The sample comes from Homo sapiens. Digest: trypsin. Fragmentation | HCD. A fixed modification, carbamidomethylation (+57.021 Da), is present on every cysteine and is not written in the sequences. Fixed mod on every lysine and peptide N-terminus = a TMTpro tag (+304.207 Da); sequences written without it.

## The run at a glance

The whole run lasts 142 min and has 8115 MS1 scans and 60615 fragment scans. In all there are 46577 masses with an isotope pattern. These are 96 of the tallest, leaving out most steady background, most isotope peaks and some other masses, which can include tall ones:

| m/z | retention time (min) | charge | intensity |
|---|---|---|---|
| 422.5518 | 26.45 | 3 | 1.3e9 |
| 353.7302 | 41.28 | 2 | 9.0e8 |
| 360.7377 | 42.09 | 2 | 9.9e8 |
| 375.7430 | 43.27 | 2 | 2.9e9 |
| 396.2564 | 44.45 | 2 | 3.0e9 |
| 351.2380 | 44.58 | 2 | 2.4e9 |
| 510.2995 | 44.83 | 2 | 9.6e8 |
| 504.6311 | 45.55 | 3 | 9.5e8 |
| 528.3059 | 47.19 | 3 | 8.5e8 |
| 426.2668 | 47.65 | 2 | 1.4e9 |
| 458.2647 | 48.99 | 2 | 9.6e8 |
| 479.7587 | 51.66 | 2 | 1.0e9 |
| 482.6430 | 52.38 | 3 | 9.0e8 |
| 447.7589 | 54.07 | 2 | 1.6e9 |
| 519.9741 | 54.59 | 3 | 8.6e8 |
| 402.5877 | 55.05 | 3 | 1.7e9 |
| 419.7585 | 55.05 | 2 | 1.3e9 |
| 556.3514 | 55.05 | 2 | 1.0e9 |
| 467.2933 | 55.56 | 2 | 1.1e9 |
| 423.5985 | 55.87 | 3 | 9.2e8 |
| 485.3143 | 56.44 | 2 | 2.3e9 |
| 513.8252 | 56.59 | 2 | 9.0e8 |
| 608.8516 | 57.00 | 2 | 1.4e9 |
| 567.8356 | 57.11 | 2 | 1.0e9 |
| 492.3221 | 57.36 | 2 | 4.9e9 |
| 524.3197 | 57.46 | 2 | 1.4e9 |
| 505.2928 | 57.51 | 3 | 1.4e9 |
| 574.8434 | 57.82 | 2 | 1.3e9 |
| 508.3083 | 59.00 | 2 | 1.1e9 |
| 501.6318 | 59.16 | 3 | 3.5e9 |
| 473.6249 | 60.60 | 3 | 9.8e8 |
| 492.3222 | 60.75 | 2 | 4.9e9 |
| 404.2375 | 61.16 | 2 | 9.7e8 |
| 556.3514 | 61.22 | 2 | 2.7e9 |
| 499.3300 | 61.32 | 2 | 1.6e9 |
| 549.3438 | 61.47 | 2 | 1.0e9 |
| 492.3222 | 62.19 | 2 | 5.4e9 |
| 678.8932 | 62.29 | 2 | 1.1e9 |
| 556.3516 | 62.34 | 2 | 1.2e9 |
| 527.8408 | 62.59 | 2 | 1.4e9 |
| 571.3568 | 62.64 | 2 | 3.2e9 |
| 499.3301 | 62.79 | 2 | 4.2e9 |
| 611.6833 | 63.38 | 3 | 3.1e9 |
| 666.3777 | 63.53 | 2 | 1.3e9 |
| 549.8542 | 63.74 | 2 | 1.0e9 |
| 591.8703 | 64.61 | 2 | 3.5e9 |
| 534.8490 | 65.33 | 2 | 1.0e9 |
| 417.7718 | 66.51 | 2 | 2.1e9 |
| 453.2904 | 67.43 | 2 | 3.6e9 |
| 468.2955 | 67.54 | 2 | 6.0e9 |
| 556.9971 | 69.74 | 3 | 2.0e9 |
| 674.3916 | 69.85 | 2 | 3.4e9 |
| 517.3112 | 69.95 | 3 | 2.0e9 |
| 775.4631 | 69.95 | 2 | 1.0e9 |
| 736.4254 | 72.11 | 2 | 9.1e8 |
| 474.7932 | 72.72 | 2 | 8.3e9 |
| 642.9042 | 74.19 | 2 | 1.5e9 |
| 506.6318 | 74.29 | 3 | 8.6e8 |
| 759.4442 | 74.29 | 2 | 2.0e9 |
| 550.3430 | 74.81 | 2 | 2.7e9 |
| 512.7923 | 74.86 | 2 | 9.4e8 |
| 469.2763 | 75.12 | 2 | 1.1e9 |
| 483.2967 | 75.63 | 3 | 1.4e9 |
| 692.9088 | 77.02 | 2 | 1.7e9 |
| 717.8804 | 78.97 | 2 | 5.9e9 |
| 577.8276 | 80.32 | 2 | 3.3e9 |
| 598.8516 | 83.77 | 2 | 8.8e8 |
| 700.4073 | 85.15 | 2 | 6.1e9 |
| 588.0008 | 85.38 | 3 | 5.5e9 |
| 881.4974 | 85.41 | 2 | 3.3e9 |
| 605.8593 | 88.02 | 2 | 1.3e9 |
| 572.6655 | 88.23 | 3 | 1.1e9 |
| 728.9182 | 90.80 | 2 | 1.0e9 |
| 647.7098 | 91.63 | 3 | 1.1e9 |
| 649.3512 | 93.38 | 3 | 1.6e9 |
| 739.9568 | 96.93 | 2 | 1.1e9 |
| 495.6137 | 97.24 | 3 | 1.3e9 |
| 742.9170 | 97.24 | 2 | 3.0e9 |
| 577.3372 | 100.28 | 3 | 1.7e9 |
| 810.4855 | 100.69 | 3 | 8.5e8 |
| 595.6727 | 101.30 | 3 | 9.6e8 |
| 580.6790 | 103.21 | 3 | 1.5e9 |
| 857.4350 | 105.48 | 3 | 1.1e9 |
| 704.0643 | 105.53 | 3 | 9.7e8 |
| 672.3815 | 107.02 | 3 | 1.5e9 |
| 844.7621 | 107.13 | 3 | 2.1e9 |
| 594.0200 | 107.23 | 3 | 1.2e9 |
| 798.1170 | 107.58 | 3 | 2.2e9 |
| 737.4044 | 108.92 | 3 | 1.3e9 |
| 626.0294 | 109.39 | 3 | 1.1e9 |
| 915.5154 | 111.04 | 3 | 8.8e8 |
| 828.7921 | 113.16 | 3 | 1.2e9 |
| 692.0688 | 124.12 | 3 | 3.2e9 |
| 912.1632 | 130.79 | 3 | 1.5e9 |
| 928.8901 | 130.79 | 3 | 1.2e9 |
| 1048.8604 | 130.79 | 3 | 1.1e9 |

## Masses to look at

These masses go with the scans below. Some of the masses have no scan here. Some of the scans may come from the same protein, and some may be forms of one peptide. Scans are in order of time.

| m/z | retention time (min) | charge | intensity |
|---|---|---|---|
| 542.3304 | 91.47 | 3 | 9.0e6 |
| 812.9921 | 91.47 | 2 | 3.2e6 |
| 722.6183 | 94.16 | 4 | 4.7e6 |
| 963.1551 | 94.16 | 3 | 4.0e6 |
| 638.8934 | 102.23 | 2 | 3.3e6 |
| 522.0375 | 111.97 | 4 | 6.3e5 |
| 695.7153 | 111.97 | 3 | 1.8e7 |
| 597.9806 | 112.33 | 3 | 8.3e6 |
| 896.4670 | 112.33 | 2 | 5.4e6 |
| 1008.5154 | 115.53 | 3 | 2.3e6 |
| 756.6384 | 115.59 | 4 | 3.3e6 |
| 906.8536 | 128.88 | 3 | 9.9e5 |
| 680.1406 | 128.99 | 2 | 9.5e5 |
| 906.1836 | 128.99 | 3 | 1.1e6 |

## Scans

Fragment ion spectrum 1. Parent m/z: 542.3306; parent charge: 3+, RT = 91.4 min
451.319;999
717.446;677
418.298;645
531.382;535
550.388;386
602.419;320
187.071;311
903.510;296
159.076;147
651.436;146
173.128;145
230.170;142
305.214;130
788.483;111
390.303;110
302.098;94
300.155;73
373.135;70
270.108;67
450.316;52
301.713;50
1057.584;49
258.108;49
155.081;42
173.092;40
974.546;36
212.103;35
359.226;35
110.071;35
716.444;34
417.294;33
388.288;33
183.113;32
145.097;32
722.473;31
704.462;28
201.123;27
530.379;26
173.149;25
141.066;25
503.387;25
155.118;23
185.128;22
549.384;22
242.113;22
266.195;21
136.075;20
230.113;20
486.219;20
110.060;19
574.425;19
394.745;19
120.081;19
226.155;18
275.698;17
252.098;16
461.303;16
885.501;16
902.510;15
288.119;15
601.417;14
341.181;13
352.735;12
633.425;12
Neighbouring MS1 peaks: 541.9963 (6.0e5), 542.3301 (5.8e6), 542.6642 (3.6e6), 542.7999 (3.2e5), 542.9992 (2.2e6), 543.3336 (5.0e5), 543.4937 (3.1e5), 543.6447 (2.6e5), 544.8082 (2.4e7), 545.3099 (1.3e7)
Likeliest peptide: IIADADATVK
Match confidence: 99%
Other contenders: none in contention
From: Laminin subunit alpha-2 (LAMA2, P24043)
Fragment assignments:
y1: 451.319
y2: 550.388
y2++: 275.698
y3: 651.436
y4: 722.473
b1: 418.298
b2: 531.382
b3: 602.419
b4: 717.446
b5: 788.483
b6: 903.510
b7: 974.546
y3-H2O: 633.425
y4-H2O: 704.462
y4-H2O++: 352.735
b6-H2O: 885.501
b8-H2O: 1057.584
a1: 390.303
a2: 503.387
a3: 574.425
AT-CO internal: 145.097
AT-H2O internal: 155.081
AD-CO internal: 159.076
AT internal: 173.092
TV-CO internal: 173.128
TV-H2O internal: 183.113
IA internal: 185.128
AD internal: 187.071
TV internal: 201.123
ADA internal: 258.108
DAT-H2O internal: 270.108
DAT internal: 288.119
IAD internal: 300.155
DAD internal: 302.098
ADAD internal: 373.135
whole tag: 305.214

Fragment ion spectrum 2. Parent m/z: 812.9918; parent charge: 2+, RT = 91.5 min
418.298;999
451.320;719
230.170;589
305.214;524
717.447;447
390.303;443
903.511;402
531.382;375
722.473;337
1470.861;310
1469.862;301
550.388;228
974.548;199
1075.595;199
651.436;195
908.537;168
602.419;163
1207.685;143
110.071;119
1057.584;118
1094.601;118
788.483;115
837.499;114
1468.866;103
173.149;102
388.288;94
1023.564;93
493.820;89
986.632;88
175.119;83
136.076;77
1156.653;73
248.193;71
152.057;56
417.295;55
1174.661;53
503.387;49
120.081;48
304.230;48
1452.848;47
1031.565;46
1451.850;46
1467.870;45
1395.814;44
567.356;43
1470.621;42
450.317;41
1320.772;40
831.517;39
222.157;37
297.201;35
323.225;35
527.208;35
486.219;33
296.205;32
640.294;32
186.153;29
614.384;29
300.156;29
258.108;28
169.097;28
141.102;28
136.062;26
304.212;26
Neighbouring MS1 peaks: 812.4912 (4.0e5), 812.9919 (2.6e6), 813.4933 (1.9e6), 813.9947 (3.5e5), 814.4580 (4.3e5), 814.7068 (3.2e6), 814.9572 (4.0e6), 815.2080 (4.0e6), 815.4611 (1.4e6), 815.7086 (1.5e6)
Same neutral mass as scan 1, at another charge and at about the same time. The peaks in common include scan 1's b4, b5, b6, b7, y1, y2, y3 and y4.
Likeliest peptide: IIADADATVK
Match confidence: 99%
Other contenders: none in contention
From: Laminin subunit alpha-2 (LAMA2, P24043)
Fragment assignments:
y1: 451.320
y2: 550.388
y3: 651.436
y4: 722.473
y5: 837.499
y6: 908.537
y7: 1023.564
y8: 1094.601
y9: 1207.685
b1: 418.298
b2: 531.382
b3: 602.419
b4: 717.447
b5: 788.483
b6: 903.511
b7: 974.548
b8: 1075.595
b9: 1174.661
b8-H2O: 1057.584
b9-H2O: 1156.653
a1: 390.303
a2: 503.387
ADA internal: 258.108
IAD internal: 300.156
whole tag: 305.214

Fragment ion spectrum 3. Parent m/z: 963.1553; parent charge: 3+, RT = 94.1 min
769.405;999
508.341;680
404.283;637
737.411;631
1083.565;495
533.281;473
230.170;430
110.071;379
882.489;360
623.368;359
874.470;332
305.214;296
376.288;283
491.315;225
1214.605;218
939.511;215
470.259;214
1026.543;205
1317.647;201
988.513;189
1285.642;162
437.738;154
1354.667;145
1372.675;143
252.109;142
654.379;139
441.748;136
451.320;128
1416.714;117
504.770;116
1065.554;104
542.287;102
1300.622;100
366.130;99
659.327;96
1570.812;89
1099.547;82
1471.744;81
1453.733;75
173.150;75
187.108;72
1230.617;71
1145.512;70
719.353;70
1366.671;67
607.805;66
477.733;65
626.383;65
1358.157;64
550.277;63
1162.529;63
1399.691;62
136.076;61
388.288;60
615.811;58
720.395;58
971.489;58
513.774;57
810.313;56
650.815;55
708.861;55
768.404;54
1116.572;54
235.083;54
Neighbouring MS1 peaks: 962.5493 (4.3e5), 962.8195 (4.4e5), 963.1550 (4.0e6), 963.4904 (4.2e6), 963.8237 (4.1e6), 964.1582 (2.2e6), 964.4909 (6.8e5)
Likeliest peptide: VSYDLGSGMASVVSNQNHNDGK
Match confidence: 99%
Other contenders: none in contention
From: Laminin subunit alpha-2 (LAMA2, P24043)
Fragment assignments:
y1: 451.320
y2: 508.341
y3: 623.368
y4: 737.411
y5: 874.470
y5++: 437.738
y6: 988.513
y7: 1116.572
y8: 1230.617
y8++: 615.811
y9: 1317.647
y9++: 659.327
y10: 1416.714
y10++: 708.861
b1: 404.283
b2: 491.315
b3: 654.379
b4: 769.405
b5: 882.489
b6: 939.511
b7: 1026.543
b8: 1083.565
b9: 1214.605
b10: 1285.642
b11: 1372.675
b12: 1471.744
b13: 1570.812
y6-NH3: 971.489
y7-NH3: 1099.547
y7-NH3++: 550.277
y9-NH3: 1300.622
y9-NH3++: 650.815
y10-NH3: 1399.691
b8-H2O: 1065.554
b11-H2O: 1354.667
b12-H2O: 1453.733
a1: 376.288
a3: 626.383
SV internal: 187.108
NH internal: 252.109
SYD internal: 366.130
imm H: 110.071
imm Y: 136.076
whole tag: 305.214

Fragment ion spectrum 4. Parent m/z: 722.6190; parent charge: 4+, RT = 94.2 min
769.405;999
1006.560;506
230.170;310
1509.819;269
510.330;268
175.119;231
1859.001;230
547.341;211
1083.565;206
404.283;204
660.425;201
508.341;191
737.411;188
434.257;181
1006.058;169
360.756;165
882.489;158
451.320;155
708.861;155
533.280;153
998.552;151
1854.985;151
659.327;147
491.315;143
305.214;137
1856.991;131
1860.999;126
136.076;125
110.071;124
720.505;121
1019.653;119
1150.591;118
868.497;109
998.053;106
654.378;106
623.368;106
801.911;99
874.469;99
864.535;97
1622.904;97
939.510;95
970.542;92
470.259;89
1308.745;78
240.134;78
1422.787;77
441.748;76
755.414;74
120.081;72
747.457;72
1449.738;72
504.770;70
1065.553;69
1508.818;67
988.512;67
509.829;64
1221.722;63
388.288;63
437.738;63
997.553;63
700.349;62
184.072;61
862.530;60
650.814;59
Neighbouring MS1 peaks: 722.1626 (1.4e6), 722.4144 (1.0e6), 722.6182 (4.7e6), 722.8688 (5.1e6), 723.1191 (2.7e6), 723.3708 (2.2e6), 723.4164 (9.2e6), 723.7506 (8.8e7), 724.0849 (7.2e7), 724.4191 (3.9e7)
The same neutral mass as scan 3, in a different charge state and at about the same time. Recurring here: scan 3's y2, y3, y4, y5, y5++, y6, y9++ and y10++.
Likeliest peptide: VSYDLGSGMASVVSNQNHNDGK
Match confidence: 99%
Other contenders: none in contention
From: Laminin subunit alpha-2 (LAMA2, P24043)
Fragment assignments:
y1: 451.320
y2: 508.341
y3: 623.368
y4: 737.411
y5: 874.469
y5++: 437.738
y6: 988.512
y9++: 659.327
y10++: 708.861
y12++: 801.911
b1: 404.283
b2: 491.315
b3: 654.378
b4: 769.405
b5: 882.489
b6: 939.510
b8: 1083.565
y9-NH3++: 650.814
y10-NH3++: 700.349
b8-H2O: 1065.553
imm H: 110.071
imm Y: 136.076
whole tag: 305.214

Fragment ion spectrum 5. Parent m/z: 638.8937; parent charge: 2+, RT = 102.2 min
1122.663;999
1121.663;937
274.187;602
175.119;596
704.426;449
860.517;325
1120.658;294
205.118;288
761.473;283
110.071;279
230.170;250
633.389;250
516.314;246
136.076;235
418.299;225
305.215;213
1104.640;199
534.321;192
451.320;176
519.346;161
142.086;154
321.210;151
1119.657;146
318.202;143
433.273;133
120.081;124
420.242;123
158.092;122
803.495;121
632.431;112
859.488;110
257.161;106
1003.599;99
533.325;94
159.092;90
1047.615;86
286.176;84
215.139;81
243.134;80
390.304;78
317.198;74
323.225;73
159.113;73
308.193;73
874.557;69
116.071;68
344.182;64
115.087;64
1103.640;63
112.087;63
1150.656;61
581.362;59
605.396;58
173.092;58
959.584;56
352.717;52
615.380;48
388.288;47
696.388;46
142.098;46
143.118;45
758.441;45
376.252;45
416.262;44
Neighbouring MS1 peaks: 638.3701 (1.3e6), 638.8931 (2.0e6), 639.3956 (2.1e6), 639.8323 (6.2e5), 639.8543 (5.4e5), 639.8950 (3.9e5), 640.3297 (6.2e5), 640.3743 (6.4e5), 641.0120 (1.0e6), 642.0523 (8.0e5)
Likeliest peptide: LTIELEVR
Match confidence: 99%
Other contenders: none in contention
From: Laminin subunit alpha-2 (LAMA2, P24043)
Fragment assignments:
y1: 175.119
y2: 274.187
y4: 516.314
y6: 758.441
y7: 859.488
b1: 418.299
b2: 519.346
b3: 632.431
b4: 761.473
b5: 874.557
b6: 1003.599
y1-NH3: 158.092
y2-NH3: 257.161
a1: 390.304
TIE internal: 344.182
imm R-NH3: 112.087
whole tag: 305.215

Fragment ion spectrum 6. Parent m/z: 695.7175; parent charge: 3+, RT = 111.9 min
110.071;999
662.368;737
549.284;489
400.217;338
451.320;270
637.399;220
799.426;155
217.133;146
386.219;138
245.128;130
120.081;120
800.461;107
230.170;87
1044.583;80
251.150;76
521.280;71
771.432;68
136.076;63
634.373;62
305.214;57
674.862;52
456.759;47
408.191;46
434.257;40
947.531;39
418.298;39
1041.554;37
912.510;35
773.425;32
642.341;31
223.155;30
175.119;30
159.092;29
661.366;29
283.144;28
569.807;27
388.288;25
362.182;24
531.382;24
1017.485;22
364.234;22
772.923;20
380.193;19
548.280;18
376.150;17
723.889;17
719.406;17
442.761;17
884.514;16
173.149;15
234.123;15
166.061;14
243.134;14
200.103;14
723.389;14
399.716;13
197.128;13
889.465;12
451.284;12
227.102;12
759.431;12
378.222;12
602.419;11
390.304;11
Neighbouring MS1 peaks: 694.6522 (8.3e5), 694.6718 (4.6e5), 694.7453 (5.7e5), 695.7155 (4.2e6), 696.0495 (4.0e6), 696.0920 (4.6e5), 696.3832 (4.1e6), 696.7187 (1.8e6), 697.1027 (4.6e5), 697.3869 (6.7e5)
Likeliest peptide: EDLHLEPFYWK
Match confidence: 99%
Other contenders: none in contention
From: Laminin subunit alpha-2 (LAMA2, P24043)
Fragment assignments:
y1: 451.320
y2: 637.399
y3: 800.461
y4: 947.531
y5: 1044.583
b1: 434.257
b2: 549.284
b3: 662.368
b4: 799.426
b4++: 400.217
b5: 912.510
b5++: 456.759
b6: 1041.554
b6++: 521.280
b7++: 569.807
a3: 634.373
a4: 771.432
a5: 884.514
PF-CO internal: 217.133
LH-CO internal: 223.155
EP internal: 227.102
LE internal: 243.134
PF internal: 245.128
LH internal: 251.150
HLE-H2O internal: 362.182
LHL internal: 364.234
HLE internal: 380.193
PFY internal: 408.191
imm H: 110.071
imm F: 120.081
imm Y: 136.076
imm W: 159.092
whole tag: 305.214

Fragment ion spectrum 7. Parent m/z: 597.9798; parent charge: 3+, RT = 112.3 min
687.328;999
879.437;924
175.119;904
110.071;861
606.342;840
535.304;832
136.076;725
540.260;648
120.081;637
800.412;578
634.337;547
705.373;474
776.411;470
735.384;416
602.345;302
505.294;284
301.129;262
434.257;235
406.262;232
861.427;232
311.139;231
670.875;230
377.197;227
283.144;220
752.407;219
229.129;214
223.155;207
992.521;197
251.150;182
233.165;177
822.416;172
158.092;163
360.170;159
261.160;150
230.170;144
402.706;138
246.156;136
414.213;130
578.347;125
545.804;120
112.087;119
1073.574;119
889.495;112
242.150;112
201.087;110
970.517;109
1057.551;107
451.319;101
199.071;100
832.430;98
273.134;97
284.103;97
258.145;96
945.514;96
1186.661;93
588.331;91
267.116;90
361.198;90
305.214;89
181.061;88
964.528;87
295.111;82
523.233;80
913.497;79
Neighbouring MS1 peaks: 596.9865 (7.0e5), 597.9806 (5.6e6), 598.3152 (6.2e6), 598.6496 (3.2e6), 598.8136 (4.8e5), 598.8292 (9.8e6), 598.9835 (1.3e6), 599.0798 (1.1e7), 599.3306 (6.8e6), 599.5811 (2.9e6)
Likeliest peptide: TEAESGLLFYMAR
Match confidence: 99%
Other contenders: none in contention
From: Laminin subunit alpha-2 (LAMA2, P24043)
Fragment assignments:
y1: 175.119
y2: 246.156
y3: 377.197
y4: 540.260
y5: 687.328
y6: 800.412
y7: 913.497
y8: 970.517
y9: 1057.551
b1: 406.262
b2: 535.304
b3: 606.342
b4: 735.384
b5: 822.416
b6: 879.437
b7: 992.521
y1-NH3: 158.092
y2-NH3: 229.129
y3-NH3: 360.170
y4-NH3: 523.233
b3-H2O: 588.331
b6-H2O: 861.427
a3: 578.347
a7: 964.528
EA internal: 201.087
LF-CO internal: 233.165
SGL internal: 258.145
LF internal: 261.160
YM-CO internal: 267.116
FY-CO internal: 283.144
YM internal: 295.111
FY internal: 311.139
imm R-NH3: 112.087
imm F: 120.081
imm Y: 136.076
whole tag: 305.214
Probable co-eluting peptide: EAEAAIYHLQLFEELRR [z=4] - b2 505.294, b3 634.337, b4 705.373, b5 776.411, b6 889.495

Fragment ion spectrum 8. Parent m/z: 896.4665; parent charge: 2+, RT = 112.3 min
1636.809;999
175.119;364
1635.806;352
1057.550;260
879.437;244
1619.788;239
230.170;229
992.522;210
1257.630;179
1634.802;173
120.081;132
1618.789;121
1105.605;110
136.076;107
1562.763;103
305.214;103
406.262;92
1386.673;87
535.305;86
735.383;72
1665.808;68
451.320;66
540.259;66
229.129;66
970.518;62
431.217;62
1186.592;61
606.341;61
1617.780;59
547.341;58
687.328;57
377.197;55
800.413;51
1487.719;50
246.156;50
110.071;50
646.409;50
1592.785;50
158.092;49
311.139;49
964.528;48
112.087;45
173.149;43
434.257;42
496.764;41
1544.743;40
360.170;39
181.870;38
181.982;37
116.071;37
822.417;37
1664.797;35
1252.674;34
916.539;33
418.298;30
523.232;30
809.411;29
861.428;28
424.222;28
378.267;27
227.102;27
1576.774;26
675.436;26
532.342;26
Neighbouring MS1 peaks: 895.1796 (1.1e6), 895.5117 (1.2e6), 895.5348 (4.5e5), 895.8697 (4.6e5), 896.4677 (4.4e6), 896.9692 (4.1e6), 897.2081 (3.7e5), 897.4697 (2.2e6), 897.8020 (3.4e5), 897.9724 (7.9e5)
The same neutral mass as scan 7, at another charge and at about the same time. The peaks in common include scan 7's y1, y2, y3, y4, y5, y6, y8 and y9.
Likeliest peptide: TEAESGLLFYMAR
Match confidence: 99%
Other contenders: none in contention
From: Laminin subunit alpha-2 (LAMA2, P24043)
Fragment assignments:
y1: 175.119
y2: 246.156
y3: 377.197
y4: 540.259
y5: 687.328
y6: 800.413
y8: 970.518
y9: 1057.550
y10: 1186.592
y11: 1257.630
y12: 1386.673
b1: 406.262
b2: 535.305
b3: 606.341
b4: 735.383
b5: 822.417
b6: 879.437
b7: 992.522
b8: 1105.605
b9: 1252.674
y1-NH3: 158.092
y2-NH3: 229.129
y3-NH3: 360.170
y4-NH3: 523.232
b6-H2O: 861.428
a1: 378.267
a7: 964.528
FY internal: 311.139
LFY internal: 424.222
imm R-NH3: 112.087
imm F: 120.081
imm Y: 136.076
whole tag: 305.214

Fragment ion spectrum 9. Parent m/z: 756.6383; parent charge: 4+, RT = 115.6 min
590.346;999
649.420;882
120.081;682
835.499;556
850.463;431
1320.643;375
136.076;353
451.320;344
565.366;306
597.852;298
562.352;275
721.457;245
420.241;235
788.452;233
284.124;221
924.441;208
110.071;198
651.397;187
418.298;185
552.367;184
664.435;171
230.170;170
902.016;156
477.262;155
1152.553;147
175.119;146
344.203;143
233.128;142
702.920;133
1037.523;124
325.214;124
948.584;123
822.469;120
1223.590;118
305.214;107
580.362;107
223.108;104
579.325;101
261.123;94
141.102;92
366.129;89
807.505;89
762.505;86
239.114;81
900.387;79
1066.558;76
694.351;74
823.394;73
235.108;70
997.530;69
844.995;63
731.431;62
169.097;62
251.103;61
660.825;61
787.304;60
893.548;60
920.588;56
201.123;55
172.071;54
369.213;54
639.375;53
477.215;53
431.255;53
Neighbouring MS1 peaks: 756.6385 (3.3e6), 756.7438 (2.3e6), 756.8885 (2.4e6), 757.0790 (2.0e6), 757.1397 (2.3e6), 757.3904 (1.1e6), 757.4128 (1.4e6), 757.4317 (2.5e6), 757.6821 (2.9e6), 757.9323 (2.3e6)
Likeliest peptide: N[+0.9840]GLPYFSYDLGSGDTHTMIPTK
Match confidence: 90%
Other contenders: none in contention
From: Laminin subunit alpha-2 (LAMA2, P24043)
Fragment assignments:
y1: 451.320
y2: 552.367
y3: 649.420
y3++: 325.214
y4: 762.505
y5: 893.548
b1: 420.241
b2: 477.262
b3: 590.346
b5: 850.463
b6: 997.530
b7-H2O: 1066.558
a3: 562.352
a5: 822.469
SY-CO internal: 223.108
PY-CO internal: 233.128
FS internal: 235.108
TH internal: 239.114
SY internal: 251.103
PY internal: 261.123
SYD internal: 366.129
imm H: 110.071
imm F: 120.081
imm Y: 136.076
whole tag: 305.214

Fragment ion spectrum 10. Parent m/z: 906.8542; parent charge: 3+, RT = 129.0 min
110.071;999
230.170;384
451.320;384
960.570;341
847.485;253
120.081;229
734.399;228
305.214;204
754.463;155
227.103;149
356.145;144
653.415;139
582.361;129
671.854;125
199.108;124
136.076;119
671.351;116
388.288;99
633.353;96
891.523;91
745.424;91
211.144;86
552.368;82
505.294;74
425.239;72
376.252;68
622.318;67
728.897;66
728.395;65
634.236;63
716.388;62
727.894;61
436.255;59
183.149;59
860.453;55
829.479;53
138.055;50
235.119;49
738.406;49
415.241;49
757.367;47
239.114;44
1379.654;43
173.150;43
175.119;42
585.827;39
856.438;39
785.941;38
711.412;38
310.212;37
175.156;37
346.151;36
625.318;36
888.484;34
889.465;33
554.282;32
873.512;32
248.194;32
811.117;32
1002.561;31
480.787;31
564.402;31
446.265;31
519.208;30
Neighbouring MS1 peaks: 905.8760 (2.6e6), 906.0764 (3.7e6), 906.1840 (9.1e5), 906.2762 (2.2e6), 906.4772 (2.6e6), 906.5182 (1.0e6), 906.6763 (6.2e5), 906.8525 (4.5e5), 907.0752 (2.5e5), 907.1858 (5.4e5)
Likeliest peptide: AEQTILPLVDEALQHTTTK via the M+2 peak
Match confidence: 99%
Other contenders: none in contention
From: Laminin subunit alpha-2 (LAMA2, P24043)
Fragment assignments:
y1: 451.320
y2: 552.368
y3: 653.415
y4: 754.463
y5: 891.523
y5++: 446.265
b1: 376.252
b2: 505.294
b3: 633.353
b4: 734.399
b5: 847.485
b6: 960.570
y5-H2O: 873.512
y6-NH3: 1002.561
b4-H2O: 716.388
b5-H2O: 829.479
LP-CO internal: 183.149
LP internal: 211.144
HT internal: 239.114
PLV internal: 310.212
PLVD internal: 425.239
PLVDE internal: 554.282
PLVDEA internal: 625.318
imm H: 110.071
whole tag: 305.214

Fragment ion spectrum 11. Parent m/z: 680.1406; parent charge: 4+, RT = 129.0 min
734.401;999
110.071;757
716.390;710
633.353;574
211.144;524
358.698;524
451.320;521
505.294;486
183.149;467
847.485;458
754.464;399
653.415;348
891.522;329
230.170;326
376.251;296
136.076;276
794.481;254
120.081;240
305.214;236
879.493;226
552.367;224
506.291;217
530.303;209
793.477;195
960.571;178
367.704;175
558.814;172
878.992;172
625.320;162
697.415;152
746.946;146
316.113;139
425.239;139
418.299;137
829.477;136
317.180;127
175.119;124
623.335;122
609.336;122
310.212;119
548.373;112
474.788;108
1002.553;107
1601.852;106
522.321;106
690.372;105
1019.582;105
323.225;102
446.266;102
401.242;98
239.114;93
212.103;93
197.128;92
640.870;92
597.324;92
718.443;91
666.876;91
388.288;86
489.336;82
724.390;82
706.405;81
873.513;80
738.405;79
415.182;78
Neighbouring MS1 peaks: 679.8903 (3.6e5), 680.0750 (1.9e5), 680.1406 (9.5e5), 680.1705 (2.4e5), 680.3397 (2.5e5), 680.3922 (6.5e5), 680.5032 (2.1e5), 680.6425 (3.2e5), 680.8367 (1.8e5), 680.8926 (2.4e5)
Likeliest peptide: AEQTILPLVDEALQHTTTK via the M+1 peak
Match confidence: 99%
Other contenders: none in contention
From: Laminin subunit alpha-2 (LAMA2, P24043)
Fragment assignments:
y1: 451.320
y2: 552.367
y3: 653.415
y4: 754.464
y5: 891.522
y5++: 446.266
y6: 1019.582
y9++: 666.876
y10++: 724.390
y13++: 878.992
b1: 376.251
b2: 505.294
b3: 633.353
b4: 734.401
b5: 847.485
b6: 960.571
y5-H2O: 873.513
y6-NH3: 1002.553
b4-H2O: 716.390
b5-H2O: 829.477
a4: 706.405
LP-CO internal: 183.149
LP internal: 211.144
HT internal: 239.114
PLV internal: 310.212
DEA internal: 316.113
VDEA internal: 415.182
PLVD internal: 425.239
PLVDEA internal: 625.320
imm H: 110.071
whole tag: 305.214
y13++ iso1: 879.493

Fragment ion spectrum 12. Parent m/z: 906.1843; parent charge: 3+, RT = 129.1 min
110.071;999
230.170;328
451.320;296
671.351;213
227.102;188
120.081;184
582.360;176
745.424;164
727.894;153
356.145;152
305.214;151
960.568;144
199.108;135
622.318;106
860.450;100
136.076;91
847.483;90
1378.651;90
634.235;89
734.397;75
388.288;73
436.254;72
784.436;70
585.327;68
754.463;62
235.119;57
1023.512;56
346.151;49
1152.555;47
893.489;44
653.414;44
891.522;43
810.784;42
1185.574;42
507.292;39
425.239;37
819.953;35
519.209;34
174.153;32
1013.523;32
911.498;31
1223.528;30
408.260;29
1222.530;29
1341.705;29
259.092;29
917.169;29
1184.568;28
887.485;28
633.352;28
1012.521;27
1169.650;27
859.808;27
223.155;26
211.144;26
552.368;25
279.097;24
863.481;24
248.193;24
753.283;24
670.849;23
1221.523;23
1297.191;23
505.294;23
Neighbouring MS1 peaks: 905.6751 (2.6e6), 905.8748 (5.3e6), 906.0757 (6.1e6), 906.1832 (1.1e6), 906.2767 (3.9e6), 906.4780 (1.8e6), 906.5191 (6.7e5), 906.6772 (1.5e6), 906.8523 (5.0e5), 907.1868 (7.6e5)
Likeliest peptide: AEQTILPLVDEALQHTTTK
Match confidence: 99%
Other contenders: none in contention
From: Laminin subunit alpha-2 (LAMA2, P24043)
Fragment assignments:
y1: 451.320
y2: 552.368
y3: 653.414
y4: 754.463
y5: 891.522
b2: 505.294
b3: 633.352
b4: 734.397
b5: 847.483
b6: 960.568
PLVD internal: 425.239
imm H: 110.071
whole tag: 305.214
Probable co-eluting peptide: MADKDGDLIATKEEFTAFLHPEEYDYMK [z=5] - b2 507.292, y2 582.360, b3 622.318, y3 745.424, y4 860.450, y5 1023.512, y6 1152.555, b5 1169.650, y8 1378.651

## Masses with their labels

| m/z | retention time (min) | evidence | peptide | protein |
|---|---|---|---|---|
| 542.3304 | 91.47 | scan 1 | IIADADATVK | LAMA2 |
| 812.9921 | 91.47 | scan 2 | IIADADATVK | LAMA2 |
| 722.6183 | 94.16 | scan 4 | VSYDLGSGMASVVSNQNHNDGK | LAMA2 |
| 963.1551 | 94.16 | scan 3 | VSYDLGSGMASVVSNQNHNDGK | LAMA2 |
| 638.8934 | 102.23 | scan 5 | LTIELEVR | LAMA2 |
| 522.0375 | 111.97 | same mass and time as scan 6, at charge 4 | EDLHLEPFYWK | LAMA2 |
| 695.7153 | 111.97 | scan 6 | EDLHLEPFYWK | LAMA2 |
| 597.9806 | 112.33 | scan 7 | TEAESGLLFYMAR | LAMA2 |
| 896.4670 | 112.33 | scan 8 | TEAESGLLFYMAR | LAMA2 |
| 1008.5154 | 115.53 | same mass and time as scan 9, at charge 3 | N[+0.9840]GLPYFSYDLGSGDTHTMIPTK | LAMA2 |
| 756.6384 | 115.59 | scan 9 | N[+0.9840]GLPYFSYDLGSGDTHTMIPTK | LAMA2 |
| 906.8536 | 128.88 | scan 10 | AEQTILPLVDEALQHTTTK via the M+2 peak | LAMA2 |
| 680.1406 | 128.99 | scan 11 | AEQTILPLVDEALQHTTTK via the M+1 peak | LAMA2 |
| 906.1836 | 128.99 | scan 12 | AEQTILPLVDEALQHTTTK | LAMA2 |

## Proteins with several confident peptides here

- Scans 1, 2, 3, 4, 5, 6, 7, 8, 9, 10, 11 and 12: 7 peptides of Laminin subunit alpha-2 (LAMA2, P24043). These scans cover residues 1190-1208, 1226-1236, 2091-2100, 2400-2421, 2787-2807 and 2820-2841 of its 3122 residues.